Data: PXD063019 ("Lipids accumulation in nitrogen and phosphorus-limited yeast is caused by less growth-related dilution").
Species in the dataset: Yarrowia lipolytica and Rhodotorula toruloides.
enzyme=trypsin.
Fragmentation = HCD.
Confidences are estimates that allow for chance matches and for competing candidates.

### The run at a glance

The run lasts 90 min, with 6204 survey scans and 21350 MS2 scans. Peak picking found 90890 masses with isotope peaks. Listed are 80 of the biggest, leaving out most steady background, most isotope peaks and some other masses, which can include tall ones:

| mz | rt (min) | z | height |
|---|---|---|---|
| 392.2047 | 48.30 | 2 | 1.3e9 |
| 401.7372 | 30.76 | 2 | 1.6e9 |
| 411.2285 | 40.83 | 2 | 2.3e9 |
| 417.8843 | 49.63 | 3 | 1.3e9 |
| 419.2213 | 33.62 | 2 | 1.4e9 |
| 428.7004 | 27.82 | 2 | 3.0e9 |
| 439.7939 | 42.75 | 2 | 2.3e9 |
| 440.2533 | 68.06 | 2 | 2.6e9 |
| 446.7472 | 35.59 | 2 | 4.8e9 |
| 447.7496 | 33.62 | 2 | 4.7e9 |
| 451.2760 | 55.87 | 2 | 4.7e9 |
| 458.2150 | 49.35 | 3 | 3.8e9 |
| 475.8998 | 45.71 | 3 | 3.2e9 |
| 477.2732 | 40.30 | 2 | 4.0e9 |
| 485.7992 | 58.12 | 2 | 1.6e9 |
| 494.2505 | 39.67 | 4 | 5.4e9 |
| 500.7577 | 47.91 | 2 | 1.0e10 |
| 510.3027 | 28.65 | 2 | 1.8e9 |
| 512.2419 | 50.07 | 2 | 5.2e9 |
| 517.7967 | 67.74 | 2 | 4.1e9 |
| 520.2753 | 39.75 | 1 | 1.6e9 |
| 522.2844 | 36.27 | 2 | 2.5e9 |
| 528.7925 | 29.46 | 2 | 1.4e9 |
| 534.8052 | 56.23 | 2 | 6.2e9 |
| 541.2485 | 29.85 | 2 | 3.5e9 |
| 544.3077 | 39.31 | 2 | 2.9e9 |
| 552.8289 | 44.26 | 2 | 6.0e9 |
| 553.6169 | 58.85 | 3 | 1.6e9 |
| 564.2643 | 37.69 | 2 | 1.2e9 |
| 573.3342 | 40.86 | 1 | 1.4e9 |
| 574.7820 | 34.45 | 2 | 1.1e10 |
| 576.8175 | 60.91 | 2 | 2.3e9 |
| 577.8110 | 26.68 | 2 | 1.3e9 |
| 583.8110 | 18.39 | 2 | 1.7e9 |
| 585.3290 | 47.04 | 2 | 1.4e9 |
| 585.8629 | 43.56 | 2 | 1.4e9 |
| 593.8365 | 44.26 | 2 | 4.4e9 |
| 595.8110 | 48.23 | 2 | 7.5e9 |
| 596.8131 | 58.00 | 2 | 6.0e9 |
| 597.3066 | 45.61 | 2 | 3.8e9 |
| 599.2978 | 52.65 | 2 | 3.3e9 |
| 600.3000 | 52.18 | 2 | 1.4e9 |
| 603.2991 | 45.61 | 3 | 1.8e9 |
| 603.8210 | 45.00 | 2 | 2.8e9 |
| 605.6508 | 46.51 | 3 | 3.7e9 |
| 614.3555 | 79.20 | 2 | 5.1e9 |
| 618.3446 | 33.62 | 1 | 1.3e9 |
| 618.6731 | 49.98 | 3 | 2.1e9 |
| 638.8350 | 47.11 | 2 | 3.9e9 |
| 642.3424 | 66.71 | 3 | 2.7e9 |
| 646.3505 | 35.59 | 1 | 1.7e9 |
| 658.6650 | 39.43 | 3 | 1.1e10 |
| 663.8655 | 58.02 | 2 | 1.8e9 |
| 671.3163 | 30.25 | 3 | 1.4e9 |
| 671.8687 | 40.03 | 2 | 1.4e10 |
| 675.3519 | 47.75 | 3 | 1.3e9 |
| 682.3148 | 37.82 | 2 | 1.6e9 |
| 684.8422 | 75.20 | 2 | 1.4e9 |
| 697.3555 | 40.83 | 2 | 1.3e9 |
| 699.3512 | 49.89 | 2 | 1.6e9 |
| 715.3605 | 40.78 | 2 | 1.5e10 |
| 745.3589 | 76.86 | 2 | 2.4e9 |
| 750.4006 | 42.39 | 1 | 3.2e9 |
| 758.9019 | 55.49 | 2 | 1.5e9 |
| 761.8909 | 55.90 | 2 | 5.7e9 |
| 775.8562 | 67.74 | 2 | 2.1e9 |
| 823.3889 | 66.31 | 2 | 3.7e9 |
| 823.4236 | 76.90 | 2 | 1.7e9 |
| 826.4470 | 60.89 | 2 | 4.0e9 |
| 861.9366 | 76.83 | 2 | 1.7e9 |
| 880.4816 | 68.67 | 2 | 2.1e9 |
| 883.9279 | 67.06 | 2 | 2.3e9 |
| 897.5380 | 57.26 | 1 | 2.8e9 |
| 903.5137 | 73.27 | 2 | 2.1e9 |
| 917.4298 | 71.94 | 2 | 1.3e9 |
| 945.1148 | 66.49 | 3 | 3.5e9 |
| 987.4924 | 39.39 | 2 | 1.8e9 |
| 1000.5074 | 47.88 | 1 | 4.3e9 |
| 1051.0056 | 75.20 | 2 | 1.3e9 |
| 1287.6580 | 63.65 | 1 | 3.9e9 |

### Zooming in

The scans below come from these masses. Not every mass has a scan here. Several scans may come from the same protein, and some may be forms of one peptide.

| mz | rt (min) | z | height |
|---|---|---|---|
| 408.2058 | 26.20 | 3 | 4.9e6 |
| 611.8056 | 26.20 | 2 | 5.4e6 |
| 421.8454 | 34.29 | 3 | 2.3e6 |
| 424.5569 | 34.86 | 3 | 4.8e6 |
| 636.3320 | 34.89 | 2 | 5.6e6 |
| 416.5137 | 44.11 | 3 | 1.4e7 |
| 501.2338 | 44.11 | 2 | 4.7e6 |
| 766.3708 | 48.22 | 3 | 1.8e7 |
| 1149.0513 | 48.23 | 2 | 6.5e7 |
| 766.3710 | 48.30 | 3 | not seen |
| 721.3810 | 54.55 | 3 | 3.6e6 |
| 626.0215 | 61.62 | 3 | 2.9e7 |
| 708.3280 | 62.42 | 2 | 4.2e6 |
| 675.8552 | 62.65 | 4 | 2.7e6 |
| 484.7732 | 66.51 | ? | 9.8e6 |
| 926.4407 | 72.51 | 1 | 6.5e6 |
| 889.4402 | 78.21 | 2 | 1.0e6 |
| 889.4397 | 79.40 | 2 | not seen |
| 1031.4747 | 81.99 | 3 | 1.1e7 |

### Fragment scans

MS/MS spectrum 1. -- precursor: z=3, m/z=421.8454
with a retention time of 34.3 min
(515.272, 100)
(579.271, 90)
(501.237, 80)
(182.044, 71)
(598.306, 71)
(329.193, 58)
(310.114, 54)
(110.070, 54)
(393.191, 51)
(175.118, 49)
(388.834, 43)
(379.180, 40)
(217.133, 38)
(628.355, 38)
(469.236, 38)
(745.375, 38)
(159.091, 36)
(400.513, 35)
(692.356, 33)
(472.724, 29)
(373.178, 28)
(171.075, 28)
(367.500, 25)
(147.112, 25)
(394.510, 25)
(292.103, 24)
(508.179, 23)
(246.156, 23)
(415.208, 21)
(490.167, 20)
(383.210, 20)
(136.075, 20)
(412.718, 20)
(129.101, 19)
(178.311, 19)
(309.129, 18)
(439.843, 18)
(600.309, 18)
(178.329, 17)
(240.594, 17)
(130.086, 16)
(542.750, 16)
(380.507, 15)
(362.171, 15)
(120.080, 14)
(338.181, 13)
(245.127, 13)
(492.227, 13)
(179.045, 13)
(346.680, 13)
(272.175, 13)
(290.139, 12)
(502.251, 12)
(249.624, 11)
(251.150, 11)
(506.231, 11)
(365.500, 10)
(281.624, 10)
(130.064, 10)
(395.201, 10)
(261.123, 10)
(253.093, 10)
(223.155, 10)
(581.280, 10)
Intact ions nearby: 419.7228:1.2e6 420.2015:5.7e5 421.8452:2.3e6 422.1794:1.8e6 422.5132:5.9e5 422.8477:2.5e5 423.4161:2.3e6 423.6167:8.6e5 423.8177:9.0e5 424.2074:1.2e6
Annotation: {"y1 +R": 175.118, "y2 +A": 246.156, "y3 +M(+15.99)": 393.191, "y4 +W": 579.271, "y4++": 290.139, "y5 +L": 692.356, "y5++": 346.680, "y6++ +H": 415.208, "y7++ +D": 472.724, "y8++ +G": 501.237, "y3-CH4SO": 329.193, "y4-CH4SO": 515.272, "y4-NH3++": 281.624, "y5-CH4SO": 628.355, "y6-CH4SO++": 383.210, "y8-CH4SO++": 469.236, "y8-H2O++": 492.227, "b5-CH4SO": 508.179, "p-CH4SO+++": 400.513, "internal-GDH": 310.114, "immonium H": 110.070, "immonium W": 159.091}
Call: DM(+15.99)GDHLWM(+15.99)AR (confidence 99%)

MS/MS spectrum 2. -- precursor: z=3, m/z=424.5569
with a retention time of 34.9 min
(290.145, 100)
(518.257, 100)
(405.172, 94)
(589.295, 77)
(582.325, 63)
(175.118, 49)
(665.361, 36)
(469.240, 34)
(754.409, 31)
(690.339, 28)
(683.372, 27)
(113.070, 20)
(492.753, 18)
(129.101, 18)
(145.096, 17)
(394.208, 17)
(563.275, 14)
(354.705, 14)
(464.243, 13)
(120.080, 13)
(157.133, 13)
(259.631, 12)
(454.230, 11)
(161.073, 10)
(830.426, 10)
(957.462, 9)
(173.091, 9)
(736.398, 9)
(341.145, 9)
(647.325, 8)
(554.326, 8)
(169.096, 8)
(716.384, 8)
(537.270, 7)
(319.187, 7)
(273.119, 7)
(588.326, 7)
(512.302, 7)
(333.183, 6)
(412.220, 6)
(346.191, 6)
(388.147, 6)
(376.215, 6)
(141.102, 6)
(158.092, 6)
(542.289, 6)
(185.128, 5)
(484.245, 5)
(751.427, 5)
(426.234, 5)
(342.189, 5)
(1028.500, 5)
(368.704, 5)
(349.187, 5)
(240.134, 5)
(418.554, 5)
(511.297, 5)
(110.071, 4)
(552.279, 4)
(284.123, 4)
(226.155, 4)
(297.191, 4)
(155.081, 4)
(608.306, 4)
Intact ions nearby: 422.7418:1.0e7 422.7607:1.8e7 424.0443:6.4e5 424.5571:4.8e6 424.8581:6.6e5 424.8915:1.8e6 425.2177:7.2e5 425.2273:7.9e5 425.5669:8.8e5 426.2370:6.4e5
Annotation: {"y1 +R": 175.118, "y2 +D": 290.145, "y3 +D": 405.172, "y4 +L": 518.257, "y4++": 259.631, "y5 +A": 589.295, "y6 +T": 690.339, "b2 +KP": 226.155, "b3 +A": 297.191, "b4 +N(+0.98)": 412.220, "b5 +G": 469.240, "b6 +L": 582.325, "b7 +T": 683.372, "b7++": 342.189, "b8 +A": 754.409, "y1-NH3": 158.092, "y2-NH3": 273.119, "y3-NH3": 388.147, "y9-H2O": 957.462, "y10-H2O": 1028.500, "y11-H2O++": 563.275, "b4-H2O": 394.208, "b7-H2O": 665.361, "b7-H2O++": 333.183, "b8-H2O": 736.398, "b8-H2O++": 368.704, "a6": 554.326, "p-H2O+++": 418.554, "internal-PA-CO": 141.102, "internal-TA-CO": 145.096, "internal-TA-H2O": 155.081, "internal-AL-CO": 157.133, "internal-PA": 169.096, "internal-TA": 173.091, "internal-AL": 185.128, "internal-PAN(+0.98)": 284.123, "internal-PAN(+0.98)G": 341.145, "internal-PAN(+0.98)GL": 454.230}
Call: KPAN(+0.98)GLTALDDR (confidence 98%)

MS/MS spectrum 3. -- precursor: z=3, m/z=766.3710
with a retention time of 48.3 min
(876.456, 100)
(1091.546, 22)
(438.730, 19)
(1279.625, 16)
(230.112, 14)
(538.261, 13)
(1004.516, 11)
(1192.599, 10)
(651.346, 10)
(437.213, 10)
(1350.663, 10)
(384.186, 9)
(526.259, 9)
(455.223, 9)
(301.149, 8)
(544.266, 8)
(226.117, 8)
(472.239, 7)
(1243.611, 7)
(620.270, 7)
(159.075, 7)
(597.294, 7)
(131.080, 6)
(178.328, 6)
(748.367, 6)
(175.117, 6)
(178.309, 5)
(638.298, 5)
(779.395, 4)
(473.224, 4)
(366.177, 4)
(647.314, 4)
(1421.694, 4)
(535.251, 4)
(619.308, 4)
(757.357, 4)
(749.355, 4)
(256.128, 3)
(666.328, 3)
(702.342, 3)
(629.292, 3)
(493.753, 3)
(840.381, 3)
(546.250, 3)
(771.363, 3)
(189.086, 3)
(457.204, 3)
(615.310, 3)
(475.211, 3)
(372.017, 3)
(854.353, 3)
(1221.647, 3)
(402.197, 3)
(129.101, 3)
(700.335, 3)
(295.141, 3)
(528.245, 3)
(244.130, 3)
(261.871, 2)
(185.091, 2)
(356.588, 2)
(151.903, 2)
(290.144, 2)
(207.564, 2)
Annotation: {"y1 +R": 175.117, "y2 +D": 290.144, "y3 +F": 437.213, "y4 +T": 538.261, "y5 +L": 651.346, "y6 +Q": 779.395, "y7 +P": 876.456, "y7++": 438.730, "y8 +Q": 1004.516, "y9 +S": 1091.546, "y10 +T": 1192.599, "y11 +S": 1279.625, "y12 +A": 1350.663, "y13 +A": 1421.694, "b2 +SA": 159.075, "b3 +A": 230.112, "b4 +A": 301.149, "b5 +T": 402.197, "b7 +AA": 544.266, "b8 +A": 615.310, "b9 +S": 702.342, "y8-H2O++": 493.753, "b5-H2O": 384.186, "b6-H2O": 455.223, "b7-H2O": 526.259, "b8-H2O": 597.294, "b10-H2O": 771.363, "a2": 131.080, "internal-ST": 189.086, "internal-QP": 226.117, "internal-AAT": 244.130}
Call: SAAATAAASSSAASTSQPQLTFDR (confidence 99%)

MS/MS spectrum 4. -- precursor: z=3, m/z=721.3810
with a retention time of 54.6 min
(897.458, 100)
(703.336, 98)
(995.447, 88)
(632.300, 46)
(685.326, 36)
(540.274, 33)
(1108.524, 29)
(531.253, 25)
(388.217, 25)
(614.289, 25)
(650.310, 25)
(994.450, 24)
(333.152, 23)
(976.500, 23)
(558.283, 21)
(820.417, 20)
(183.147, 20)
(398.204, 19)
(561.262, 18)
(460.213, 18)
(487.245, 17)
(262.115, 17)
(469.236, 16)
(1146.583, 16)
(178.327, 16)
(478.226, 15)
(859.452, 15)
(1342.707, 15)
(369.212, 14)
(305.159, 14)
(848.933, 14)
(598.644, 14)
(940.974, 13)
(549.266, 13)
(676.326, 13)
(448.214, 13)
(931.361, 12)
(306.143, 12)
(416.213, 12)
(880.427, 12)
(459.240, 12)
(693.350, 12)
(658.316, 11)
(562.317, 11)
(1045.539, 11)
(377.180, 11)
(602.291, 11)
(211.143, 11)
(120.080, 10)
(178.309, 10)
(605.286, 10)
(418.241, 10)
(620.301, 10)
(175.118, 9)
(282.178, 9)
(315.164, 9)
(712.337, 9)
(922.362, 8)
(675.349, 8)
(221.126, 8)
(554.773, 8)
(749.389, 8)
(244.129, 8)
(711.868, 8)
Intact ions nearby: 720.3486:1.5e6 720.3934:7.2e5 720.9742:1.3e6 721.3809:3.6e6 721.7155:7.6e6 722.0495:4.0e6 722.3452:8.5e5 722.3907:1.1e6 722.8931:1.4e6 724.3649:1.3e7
Annotation: {"y4": 388.217, "y8": 859.452, "y10 +SV": 1045.539, "y11 +T": 1146.583, "y13 +PV": 1342.707, "y17++": 848.933, "y18++ +P": 897.458, "y19++ +S": 940.974, "y20++ +A": 976.500, "b2 +PL": 211.143, "b3 +A": 282.178, "b4 +S": 369.212, "b8": 749.389, "b9 +A": 820.417, "a2": 183.147, "internal-PPADAP": 549.266}
Call: PLASPPADAPVTSVDDLKPGSK (confidence 90%)

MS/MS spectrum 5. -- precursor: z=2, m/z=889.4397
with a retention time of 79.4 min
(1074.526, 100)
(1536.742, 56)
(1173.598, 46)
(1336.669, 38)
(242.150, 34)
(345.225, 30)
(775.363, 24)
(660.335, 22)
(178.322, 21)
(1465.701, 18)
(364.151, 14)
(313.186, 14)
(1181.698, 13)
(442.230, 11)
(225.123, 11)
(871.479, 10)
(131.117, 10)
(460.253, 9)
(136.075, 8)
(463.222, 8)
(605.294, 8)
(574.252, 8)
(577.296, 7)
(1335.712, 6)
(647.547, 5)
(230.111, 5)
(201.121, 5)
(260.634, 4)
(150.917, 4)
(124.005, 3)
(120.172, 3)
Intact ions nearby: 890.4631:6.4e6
Annotation: {"y3 +GLR": 345.225, "y4 +N(+0.98)": 460.253, "y6 +AE": 660.335, "y7 +D": 775.363, "y9 +WI": 1074.526, "y10 +V": 1173.598, "y11 +Y": 1336.669, "y12 +E": 1465.701, "y13 +A": 1536.742, "b2 +IQ": 242.150, "b3 +A": 313.186, "b4 +E": 442.230, "b5 +Y": 605.294, "b2-NH3": 225.123, "a5": 577.296, "internal-AEY": 364.151, "internal-AEYV": 463.222, "immonium Y": 136.075}
Call: IQAEYVWIDAEN(+0.98)GLR (confidence 99%)

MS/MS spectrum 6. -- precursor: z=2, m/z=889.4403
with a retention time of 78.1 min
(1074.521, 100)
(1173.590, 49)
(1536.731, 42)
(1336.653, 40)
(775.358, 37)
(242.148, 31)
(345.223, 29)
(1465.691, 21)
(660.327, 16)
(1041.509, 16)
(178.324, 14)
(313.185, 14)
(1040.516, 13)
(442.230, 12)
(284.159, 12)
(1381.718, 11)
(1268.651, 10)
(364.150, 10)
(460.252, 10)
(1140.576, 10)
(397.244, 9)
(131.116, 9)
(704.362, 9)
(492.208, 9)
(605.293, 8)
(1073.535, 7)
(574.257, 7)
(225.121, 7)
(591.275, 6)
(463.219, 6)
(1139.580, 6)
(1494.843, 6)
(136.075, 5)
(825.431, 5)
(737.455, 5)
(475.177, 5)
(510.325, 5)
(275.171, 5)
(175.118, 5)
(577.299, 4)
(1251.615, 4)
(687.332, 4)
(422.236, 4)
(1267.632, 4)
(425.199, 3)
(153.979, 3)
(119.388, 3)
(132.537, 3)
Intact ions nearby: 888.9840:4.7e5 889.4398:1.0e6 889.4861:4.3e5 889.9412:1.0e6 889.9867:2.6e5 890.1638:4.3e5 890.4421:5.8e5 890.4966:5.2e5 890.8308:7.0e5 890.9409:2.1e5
Same precursor as scan 5. Recurring here: scan 5's y4, y6, y7, y9, y10, y11, y12 and y13.
Annotation: {"y1 +R": 175.118, "y3 +GL": 345.223, "y4 +N(+0.98)": 460.252, "y6 +AE": 660.327, "y7 +D": 775.358, "y9 +WI": 1074.521, "y10 +V": 1173.590, "y11 +Y": 1336.653, "y12 +E": 1465.691, "y13 +A": 1536.731, "b2 +IQ": 242.148, "b3 +A": 313.185, "b4 +E": 442.230, "b5 +Y": 605.293, "b6 +V": 704.362, "b2-NH3": 225.121, "b4-NH3": 425.199, "b6-NH3": 687.332, "a5": 577.299, "internal-AEY": 364.150, "internal-AEYV": 463.219, "internal-QAEY": 492.208, "immonium Y": 136.075}
Call: IQAEYVWIDAEN(+0.98)GLR (confidence 99%)

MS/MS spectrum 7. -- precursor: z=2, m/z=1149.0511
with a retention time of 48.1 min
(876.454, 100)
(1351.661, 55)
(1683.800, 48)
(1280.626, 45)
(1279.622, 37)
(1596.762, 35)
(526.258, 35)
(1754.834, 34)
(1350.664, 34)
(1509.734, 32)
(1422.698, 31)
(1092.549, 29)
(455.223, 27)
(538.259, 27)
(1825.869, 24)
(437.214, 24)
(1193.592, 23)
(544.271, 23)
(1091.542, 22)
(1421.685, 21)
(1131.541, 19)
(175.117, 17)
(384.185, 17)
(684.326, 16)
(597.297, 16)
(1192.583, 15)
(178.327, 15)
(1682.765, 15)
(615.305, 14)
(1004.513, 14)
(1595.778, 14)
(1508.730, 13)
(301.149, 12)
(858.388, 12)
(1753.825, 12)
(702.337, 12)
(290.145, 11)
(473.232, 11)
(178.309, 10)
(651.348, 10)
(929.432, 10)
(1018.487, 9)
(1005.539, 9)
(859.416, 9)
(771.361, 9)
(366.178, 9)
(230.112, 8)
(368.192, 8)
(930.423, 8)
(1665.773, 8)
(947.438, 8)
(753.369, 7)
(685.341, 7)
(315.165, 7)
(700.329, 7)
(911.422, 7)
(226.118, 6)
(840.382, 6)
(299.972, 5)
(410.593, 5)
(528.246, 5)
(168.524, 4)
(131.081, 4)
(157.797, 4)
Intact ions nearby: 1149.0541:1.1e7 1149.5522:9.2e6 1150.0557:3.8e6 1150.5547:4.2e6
The same neutral mass as scan 3, at another charge and at about the same time. The peaks in common include that scan's y5, y7, y8, y9, y10, y11, y12 and y13.
Annotation: {"y1 +R": 175.117, "y2 +D": 290.145, "y3 +F": 437.214, "y4 +T": 538.259, "y5 +L": 651.348, "y7 +PQ": 876.454, "y8 +Q": 1004.513, "y9 +S": 1091.542, "y10 +T": 1192.583, "y11 +S": 1279.622, "y12 +A": 1350.664, "y13 +A": 1421.685, "y14 +S": 1508.730, "y15 +S": 1595.778, "y17 +AS": 1753.825, "b3 +SAA": 230.112, "b4 +A": 301.149, "b6 +TA": 473.232, "b7 +A": 544.271, "b8 +A": 615.305, "b9 +S": 702.337, "b12 +SSA": 947.438, "b13 +A": 1018.487, "y7-NH3": 859.416, "y16-NH3": 1665.773, "b5-H2O": 384.185, "b6-H2O": 455.223, "b7-H2O": 526.258, "b8-H2O": 597.297, "b9-H2O": 684.326, "b10-H2O": 771.361, "b11-H2O": 858.388, "b12-H2O": 929.432, "a2": 131.081, "internal-QP": 226.118, "internal-AAAT": 315.165, "y9 isotope": 1092.549, "y11 isotope": 1280.626, "y12 isotope": 1351.661, "y13 isotope": 1422.698}
Call: SAAATAAASSSAASTSQPQLTFDR (confidence 99%)

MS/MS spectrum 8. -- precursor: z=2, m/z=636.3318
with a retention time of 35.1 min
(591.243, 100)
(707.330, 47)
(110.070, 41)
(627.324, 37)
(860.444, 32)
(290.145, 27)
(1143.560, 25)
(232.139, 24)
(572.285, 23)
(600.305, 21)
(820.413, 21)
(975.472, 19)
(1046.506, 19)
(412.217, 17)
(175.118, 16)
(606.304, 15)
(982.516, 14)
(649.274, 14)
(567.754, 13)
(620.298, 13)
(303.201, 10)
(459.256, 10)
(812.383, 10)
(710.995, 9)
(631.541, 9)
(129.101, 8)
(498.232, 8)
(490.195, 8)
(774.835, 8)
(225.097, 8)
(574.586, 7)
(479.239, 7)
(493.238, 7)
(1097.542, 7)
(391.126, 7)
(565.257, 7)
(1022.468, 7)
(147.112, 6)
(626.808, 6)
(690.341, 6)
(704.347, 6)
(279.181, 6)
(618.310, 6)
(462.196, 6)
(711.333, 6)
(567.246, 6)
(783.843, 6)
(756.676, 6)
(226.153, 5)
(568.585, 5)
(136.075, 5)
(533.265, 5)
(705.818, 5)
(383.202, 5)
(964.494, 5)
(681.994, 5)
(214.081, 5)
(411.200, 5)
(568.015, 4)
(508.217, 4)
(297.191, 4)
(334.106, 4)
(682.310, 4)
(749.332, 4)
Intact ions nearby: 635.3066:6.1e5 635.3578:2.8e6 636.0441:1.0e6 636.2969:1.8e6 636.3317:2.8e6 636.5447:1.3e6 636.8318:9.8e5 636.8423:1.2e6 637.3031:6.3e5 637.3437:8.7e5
Same neutral mass as scan 2, at another charge and at about the same time. Shared peaks include scan 2's b2, b3, b4, y1, y2 and y6.
Annotation: {"y1 +R": 175.118, "y2 +D": 290.145, "y6": 690.341, "y8 +GL": 860.444, "y9 +N(+0.98)": 975.472, "y10 +A": 1046.506, "y11 +P": 1143.560, "y11++": 572.285, "b2 +KP": 226.153, "b3 +A": 297.191, "b4 +N(+0.98)": 412.217, "b10": 982.516, "b11 +D": 1097.542, "b3-H2O": 279.181, "p-H2O++": 627.324}
Call: KPAN(+0.98)GLTALDDR (confidence 99%)

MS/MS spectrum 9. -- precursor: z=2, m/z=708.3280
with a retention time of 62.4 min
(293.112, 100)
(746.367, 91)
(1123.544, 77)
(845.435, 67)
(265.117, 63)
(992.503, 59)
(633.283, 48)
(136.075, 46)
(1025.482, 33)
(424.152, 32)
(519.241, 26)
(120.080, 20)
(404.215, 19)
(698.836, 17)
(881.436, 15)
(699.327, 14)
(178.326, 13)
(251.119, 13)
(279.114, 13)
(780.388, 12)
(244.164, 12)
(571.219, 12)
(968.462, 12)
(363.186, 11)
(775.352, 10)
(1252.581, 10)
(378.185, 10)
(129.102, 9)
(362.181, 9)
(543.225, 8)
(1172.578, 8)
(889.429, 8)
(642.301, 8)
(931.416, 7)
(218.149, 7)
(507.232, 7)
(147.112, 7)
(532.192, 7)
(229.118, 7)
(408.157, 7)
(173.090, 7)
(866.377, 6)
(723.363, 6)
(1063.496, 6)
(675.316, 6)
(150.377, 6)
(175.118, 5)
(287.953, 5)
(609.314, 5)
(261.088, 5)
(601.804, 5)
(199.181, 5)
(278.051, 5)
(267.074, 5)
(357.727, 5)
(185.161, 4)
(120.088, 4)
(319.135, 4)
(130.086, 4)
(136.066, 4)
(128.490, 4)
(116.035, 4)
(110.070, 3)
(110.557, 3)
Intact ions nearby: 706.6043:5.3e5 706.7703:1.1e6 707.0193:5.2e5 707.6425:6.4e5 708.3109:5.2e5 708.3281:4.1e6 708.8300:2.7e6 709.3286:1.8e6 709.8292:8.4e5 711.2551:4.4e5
Annotation: {"y1 +K": 147.112, "y2 +A": 218.149, "y4 +GE": 404.215, "y5 +D": 519.241, "y6 +N": 633.283, "y7 +L": 746.367, "y8 +V": 845.435, "y9 +F": 992.503, "y10 +M": 1123.544, "y11 +E": 1252.581, "b2 +YE": 293.112, "b3 +M": 424.152, "b4 +F": 571.219, "y1-H2O": 129.102, "y1-NH3": 130.086, "a2": 265.117, "a4": 543.225, "p-H2O++": 699.327, "internal-MF-CO": 251.119, "internal-EM": 261.088, "internal-MF": 279.114, "internal-MFV": 378.185, "internal-EMF": 408.157, "immonium F": 120.080, "immonium Y": 136.075}
Call: YEMFVLNDGEAK (confidence 99%)

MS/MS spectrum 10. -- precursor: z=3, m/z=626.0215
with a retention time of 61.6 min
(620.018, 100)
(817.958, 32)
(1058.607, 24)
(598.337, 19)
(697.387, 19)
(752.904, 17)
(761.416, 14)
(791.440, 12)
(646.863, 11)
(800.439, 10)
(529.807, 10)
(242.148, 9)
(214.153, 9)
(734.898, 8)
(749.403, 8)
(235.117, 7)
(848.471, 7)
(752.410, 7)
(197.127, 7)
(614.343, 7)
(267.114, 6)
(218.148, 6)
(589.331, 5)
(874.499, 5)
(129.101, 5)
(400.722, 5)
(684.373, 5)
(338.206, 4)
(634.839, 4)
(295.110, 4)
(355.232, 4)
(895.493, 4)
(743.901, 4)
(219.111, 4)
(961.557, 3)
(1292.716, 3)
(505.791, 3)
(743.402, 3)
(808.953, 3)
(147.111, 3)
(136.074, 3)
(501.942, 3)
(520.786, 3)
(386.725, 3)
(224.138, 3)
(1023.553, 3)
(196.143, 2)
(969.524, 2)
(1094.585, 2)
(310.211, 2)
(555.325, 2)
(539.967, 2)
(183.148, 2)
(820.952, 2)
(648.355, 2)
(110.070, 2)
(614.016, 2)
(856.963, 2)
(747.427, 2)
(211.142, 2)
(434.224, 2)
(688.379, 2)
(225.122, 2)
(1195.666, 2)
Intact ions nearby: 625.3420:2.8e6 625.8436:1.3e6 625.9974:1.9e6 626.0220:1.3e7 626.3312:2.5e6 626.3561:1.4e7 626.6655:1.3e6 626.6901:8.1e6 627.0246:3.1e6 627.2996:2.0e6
Annotation: {"y1 +K": 147.111, "y2 +A": 218.148, "y4 +SE": 434.224, "y6 +TL": 648.355, "y7 +T": 749.403, "y8 +V": 848.471, "y9 +L": 961.557, "y10 +P": 1058.607, "y10++": 529.807, "y11 +H": 1195.666, "y11++": 598.337, "y12 +P": 1292.716, "y12++": 646.863, "y13++ +T": 697.387, "y14++ +Q": 761.416, "y15++ +L": 817.958, "y16++ +L": 874.499, "b2 +QL": 242.148, "b3 +L": 355.232, "y1-H2O": 129.101, "y11-H2O++": 589.331, "y13-H2O++": 688.379, "y14-H2O++": 752.410, "y14-NH3++": 752.904, "y15-H2O++": 808.953, "b2-H2O": 224.138, "b2-NH3": 225.122, "b3-NH3": 338.206, "b7-H2O": 800.439, "b7-H2O++": 400.722, "b9-H2O++": 505.791, "b10-H2O++": 555.325, "b15-H2O++": 820.952, "b16-NH3++": 856.963, "a2": 214.153, "p-H2O+++": 620.018, "internal-PL-CO": 183.148, "internal-PL": 211.142, "internal-PH": 235.117, "internal-PLV": 310.211, "immonium H": 110.070}
Call: QLLQTPHPLVTTLSEAK (confidence 99%)

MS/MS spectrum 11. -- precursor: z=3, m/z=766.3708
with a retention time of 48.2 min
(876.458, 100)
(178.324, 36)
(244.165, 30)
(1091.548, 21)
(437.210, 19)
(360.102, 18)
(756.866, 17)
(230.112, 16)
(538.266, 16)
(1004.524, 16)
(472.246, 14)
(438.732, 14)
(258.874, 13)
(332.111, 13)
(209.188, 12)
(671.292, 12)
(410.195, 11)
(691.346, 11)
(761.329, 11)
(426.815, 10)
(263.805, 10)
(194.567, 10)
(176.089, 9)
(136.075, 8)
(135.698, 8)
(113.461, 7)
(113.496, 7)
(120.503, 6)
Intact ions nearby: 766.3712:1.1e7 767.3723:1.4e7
Same precursor as scan 3 and at about the same time. The peaks in common include that scan's b3, y3, y4, y7, y7++, y8 and y9.
Annotation: {"y3 +FDR": 437.210, "y4 +T": 538.266, "y7 +PQL": 876.458, "y7++": 438.732, "y8 +Q": 1004.524, "y9 +S": 1091.548, "b3 +SAA": 230.112}
Call: SAAATAAASSSAASTSQPQLTFDR (confidence 90%)

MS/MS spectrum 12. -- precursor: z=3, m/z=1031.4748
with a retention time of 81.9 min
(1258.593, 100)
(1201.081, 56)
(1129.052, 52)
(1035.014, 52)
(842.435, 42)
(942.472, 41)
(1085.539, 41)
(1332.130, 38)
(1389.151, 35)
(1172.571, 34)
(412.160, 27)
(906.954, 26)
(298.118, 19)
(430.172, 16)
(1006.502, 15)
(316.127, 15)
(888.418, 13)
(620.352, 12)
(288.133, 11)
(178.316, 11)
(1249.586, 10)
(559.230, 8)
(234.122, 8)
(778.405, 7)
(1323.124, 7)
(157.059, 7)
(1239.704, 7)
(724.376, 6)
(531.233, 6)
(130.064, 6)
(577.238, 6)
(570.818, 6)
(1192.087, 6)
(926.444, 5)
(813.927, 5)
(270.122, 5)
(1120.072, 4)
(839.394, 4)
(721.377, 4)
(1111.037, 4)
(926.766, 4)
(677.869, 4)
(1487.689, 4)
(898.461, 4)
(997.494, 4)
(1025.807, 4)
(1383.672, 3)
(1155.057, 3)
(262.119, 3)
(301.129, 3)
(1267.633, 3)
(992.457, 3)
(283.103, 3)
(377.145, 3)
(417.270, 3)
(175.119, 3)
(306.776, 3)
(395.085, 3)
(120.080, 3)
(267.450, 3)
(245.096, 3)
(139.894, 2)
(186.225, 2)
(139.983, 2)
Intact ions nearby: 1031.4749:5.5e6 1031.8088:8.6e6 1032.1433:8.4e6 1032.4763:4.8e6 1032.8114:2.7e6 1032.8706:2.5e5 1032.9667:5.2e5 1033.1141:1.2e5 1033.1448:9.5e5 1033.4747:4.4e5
Annotation: {"y1 +R": 175.119, "y6": 724.376, "y9++ +FLR": 570.818, "y10 +V": 1239.704, "y10++": 620.352, "y11++ +D": 677.869, "y12++ +S": 721.377, "y13++ +N": 778.405, "y14++ +A": 813.927, "y15++ +G": 842.435, "y16++ +E": 906.954, "y17++ +A": 942.472, "y18++ +Q": 1006.502, "y19++ +G": 1035.014, "y20++ +T": 1085.539, "y21++ +S": 1129.052, "y22++ +S": 1172.571, "y23++ +G": 1201.081, "y24++ +D": 1258.593, "y25++ +F": 1332.130, "y25+++": 888.418, "y26++ +N": 1389.151, "b2 +EW": 316.127, "b3 +N": 430.172, "b4 +F": 577.238, "y18-H2O++": 997.494, "y23-H2O++": 1192.087, "y24-H2O++": 1249.586, "y25-H2O++": 1323.124, "b2-H2O": 298.118, "b3-H2O": 412.160, "b4-H2O": 559.230, "a2": 288.133, "p-NH3+++": 1025.807, "internal-NF-CO": 234.122, "internal-NF": 262.119, "internal-WN": 301.129, "internal-NFD": 377.145, "immonium F": 120.080}
Call: EWNFDGSSTGQAEGANSDVFLRPAAYFR (confidence 99%)

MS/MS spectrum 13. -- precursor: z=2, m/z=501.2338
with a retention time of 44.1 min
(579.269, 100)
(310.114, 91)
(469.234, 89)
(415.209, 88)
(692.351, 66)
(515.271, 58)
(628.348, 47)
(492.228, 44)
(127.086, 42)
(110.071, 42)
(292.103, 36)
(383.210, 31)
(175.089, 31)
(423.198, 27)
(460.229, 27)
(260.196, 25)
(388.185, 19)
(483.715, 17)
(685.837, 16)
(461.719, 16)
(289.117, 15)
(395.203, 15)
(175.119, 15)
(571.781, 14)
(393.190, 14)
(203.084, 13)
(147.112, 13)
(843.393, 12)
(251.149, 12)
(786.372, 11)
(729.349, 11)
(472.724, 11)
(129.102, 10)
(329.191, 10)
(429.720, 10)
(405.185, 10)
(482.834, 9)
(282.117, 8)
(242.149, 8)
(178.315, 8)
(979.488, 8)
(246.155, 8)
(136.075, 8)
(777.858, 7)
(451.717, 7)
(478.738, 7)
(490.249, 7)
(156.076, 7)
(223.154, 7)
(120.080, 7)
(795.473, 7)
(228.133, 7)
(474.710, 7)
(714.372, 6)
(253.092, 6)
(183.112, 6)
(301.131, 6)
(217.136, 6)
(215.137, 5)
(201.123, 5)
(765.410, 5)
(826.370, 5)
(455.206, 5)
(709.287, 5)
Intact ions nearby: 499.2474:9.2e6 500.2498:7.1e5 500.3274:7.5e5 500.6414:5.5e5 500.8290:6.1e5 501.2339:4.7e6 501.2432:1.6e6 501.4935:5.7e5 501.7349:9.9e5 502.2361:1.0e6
Relative to scan 1, this peptide measures about 262.06 Da lighter. Recurring here: that scan's y1, y2, y3, y4, y5, y6++ and y7++.
Annotation: {"y1 +R": 175.119, "y2 +A": 246.155, "y3 +M(+15.99)": 393.190, "y4 +W": 579.269, "y5 +L": 692.351, "y6++ +H": 415.209, "y7++ +D": 472.724, "b3 +GDH": 310.114, "b4 +L": 423.198, "y3-CH4SO": 329.191, "y4-CH4SO": 515.271, "y6-CH4SO": 765.410, "y6-CH4SO++": 383.210, "b3-H2O": 292.103, "b4-H2O": 405.185, "a3": 282.117, "a4": 395.203, "p-CH4SO++": 469.234, "p-H2O++": 492.228, "internal-HL-CO": 223.154, "internal-HL": 251.149, "internal-DH": 253.092, "immonium H": 110.071}
Call: GDHLWM(+15.99)AR (confidence 98%)

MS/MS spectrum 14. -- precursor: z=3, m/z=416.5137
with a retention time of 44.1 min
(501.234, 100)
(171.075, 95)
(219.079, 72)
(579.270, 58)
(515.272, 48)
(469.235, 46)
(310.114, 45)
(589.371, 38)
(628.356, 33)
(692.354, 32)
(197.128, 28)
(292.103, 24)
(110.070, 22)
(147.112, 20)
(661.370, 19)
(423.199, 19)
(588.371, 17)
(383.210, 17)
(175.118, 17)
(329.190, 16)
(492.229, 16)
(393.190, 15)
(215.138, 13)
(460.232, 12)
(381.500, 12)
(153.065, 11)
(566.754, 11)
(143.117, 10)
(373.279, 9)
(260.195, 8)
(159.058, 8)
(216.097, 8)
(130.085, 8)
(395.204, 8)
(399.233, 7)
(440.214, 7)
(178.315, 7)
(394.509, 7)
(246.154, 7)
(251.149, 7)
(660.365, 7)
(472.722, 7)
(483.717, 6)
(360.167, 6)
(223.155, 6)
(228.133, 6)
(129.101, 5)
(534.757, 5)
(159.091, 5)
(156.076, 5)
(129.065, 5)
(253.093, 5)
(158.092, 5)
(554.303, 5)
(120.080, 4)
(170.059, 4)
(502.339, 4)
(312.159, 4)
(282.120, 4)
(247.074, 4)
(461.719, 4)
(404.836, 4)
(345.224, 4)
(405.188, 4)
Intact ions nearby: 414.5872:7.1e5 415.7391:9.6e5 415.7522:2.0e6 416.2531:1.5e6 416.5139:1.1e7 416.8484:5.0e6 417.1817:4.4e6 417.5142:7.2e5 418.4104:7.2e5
Against scan 1, this peptide measures about 16.00 Da lighter. Recurring here: that scan's y1, y2, y3, y4, y5, y7++ and y8++.
Annotation: {"y1 +R": 175.118, "y2 +A": 246.154, "y3 +M(+15.99)": 393.190, "y4 +W": 579.270, "y5 +L": 692.354, "y7++ +DH": 472.722, "y8++ +G": 501.234, "y9++ +M": 566.754, "b2 +DM": 247.074, "y1-NH3": 158.092, "y3-CH4SO": 329.190, "y4-CH4SO": 515.272, "y5-CH4SO": 628.356, "y8-CH4SO++": 469.235, "y8-H2O++": 492.229, "y9-CH4SO++": 534.757, "a2": 219.079, "internal-GDH": 310.114, "internal-GDHL": 423.199, "immonium H": 110.070, "immonium W": 159.091}
Call: DMGDHLWM(+15.99)AR (confidence 99%)

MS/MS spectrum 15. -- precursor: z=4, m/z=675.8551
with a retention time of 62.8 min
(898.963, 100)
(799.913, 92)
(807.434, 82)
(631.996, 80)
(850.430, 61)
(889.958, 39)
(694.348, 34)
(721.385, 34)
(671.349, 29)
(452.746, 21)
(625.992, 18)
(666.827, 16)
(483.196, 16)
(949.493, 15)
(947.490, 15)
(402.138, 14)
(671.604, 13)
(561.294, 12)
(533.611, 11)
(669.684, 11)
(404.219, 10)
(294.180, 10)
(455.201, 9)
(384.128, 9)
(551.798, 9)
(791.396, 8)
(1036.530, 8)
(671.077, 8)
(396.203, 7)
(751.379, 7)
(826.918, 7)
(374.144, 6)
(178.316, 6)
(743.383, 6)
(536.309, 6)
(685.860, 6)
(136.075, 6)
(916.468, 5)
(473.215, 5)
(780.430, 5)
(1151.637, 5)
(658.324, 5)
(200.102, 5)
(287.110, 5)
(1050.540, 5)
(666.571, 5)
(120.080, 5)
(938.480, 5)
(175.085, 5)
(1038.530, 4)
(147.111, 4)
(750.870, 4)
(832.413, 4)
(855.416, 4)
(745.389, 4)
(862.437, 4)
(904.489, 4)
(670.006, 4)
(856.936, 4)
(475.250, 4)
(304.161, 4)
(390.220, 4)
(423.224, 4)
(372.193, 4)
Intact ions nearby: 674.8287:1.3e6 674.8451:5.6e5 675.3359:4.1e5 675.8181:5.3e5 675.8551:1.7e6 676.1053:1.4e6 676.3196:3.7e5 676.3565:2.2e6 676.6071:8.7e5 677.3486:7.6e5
Annotation: {"y3 +QTR": 404.219, "y6 +PQN": 743.383, "y6++": 372.193, "y11++": 685.860, "y12++ +M": 751.379, "y13++ +P": 799.913, "y13+++": 533.611, "y14++ +T": 850.430, "y15++ +P": 898.963, "y16++ +P": 947.490, "y16+++": 631.996, "y17+++ +L": 669.684, "b6": 694.348, "b7 +L": 807.434, "b8 +P": 904.489, "b8++": 452.746, "b10++ +PT": 551.798, "y9-NH3": 1050.540, "y13-NH3++": 791.396, "y15-H2O++": 889.958, "y16-H2O++": 938.480, "p-H2O++++": 671.349, "p-NH3++++": 671.604, "internal-PPDL": 423.224, "immonium F": 120.080}
Call: IDRPPDLPPTPMFRPNIPQNQTR (confidence 90%)

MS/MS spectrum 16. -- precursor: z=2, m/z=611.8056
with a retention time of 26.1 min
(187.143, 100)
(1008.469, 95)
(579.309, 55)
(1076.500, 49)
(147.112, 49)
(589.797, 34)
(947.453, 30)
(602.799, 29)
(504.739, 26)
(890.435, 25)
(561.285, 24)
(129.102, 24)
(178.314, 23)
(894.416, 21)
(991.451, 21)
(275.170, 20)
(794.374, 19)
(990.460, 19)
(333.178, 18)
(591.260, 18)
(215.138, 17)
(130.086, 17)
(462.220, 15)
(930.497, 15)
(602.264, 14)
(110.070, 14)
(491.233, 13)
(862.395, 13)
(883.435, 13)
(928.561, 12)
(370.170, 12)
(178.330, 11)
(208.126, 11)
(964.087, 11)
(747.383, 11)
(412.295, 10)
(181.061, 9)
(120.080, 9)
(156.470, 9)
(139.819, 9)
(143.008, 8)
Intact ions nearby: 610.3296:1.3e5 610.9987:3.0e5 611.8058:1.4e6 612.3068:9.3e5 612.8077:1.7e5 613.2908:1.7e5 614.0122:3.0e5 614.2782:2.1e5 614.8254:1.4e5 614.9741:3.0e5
Annotation: {"y1 +K": 147.112, "y3 +GE": 333.178, "y4 +E": 462.220, "y5 +E": 591.260, "y7 +FR": 894.416, "y8 +N": 1008.469, "y8++": 504.739, "y9++ +I": 561.285, "b2 +TI": 215.138, "b7": 890.435, "b8 +G": 947.453, "b9 +E": 1076.500, "y1-H2O": 129.102, "y1-NH3": 130.086, "y8-H2O": 990.460, "y8-NH3": 991.451, "a2": 187.143, "p-H2O++": 602.799, "immonium F": 120.080}
Call: TINFREEGEK (confidence 99%)

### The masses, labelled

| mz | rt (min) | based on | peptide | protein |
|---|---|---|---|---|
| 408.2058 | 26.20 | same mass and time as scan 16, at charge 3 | TINFREEGEK | U3 snoRNP-associated protein Rrp5 (A0A2T0ABG3) |
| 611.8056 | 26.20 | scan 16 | TINFREEGEK | U3 snoRNP-associated protein Rrp5 (A0A2T0ABG3) |
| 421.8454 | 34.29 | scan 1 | DM(+15.99)GDHLWM(+15.99)AR | Glutamine synthetase (A0A061BC96) |
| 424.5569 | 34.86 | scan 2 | KPAN(+0.98)GLTALDDR | U3 snoRNP-associated protein Rrp5 (A0A2T0ABG3) |
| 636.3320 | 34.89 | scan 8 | KPAN(+0.98)GLTALDDR | U3 snoRNP-associated protein Rrp5 (A0A2T0ABG3) |
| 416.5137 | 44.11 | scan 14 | DMGDHLWM(+15.99)AR | Glutamine synthetase (A0A061BC96) |
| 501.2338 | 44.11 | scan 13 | GDHLWM(+15.99)AR | Glutamine synthetase (A0A061BC96) |
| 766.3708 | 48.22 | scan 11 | SAAATAAASSSAASTSQPQLTFDR | U3 snoRNP-associated protein Rrp5 (A0A2T0ABG3) |
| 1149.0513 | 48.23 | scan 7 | SAAATAAASSSAASTSQPQLTFDR | U3 snoRNP-associated protein Rrp5 (A0A2T0ABG3) |
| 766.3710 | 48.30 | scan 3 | SAAATAAASSSAASTSQPQLTFDR | U3 snoRNP-associated protein Rrp5 (A0A2T0ABG3) |
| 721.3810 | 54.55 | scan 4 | PLASPPADAPVTSVDDLKPGSK | U3 snoRNP-associated protein Rrp5 (A0A2T0ABG3) |
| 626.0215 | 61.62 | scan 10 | QLLQTPHPLVTTLSEAK | U3 snoRNP-associated protein Rrp5 (A0A2T0ABG3) |
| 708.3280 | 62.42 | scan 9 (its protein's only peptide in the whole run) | YEMFVLNDGEAK | DNA-directed RNA polymerase II (A0A0K3CST6) (rests on one peptide) |
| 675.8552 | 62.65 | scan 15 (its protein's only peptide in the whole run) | IDRPPDLPPTPMFRPNIPQNQTR | RHTO0S04e06898g1_1 (A0A061APQ8) (rests on one peptide) |
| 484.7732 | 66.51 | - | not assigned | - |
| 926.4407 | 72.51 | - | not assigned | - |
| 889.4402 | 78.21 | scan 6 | IQAEYVWIDAEN(+0.98)GLR | Glutamine synthetase (A0A061BC96) |
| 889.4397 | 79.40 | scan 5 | IQAEYVWIDAEN(+0.98)GLR | Glutamine synthetase (A0A061BC96) |
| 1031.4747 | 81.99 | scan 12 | EWNFDGSSTGQAEGANSDVFLRPAAYFR | Glutamine synthetase (A0A061BC96) |

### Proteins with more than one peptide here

- Scans 1, 5, 6, 12, 13 and 14: 4 peptides of Glutamine synthetase (RHTO0S_13e04434g, A0A061BC96). These scans cover residues 28-42, 60-87 and 214-223 of its 360 residues.
- Scans 2, 3, 4, 7, 8, 10, 11 and 16: 5 peptides of U3 snoRNP-associated protein Rrp5 (AAT19DRAFT_14371, A0A2T0ABG3). These scans cover residues 639-655, 827-850, 942-963, 1266-1277 and 1332-1341 of its 1560 residues.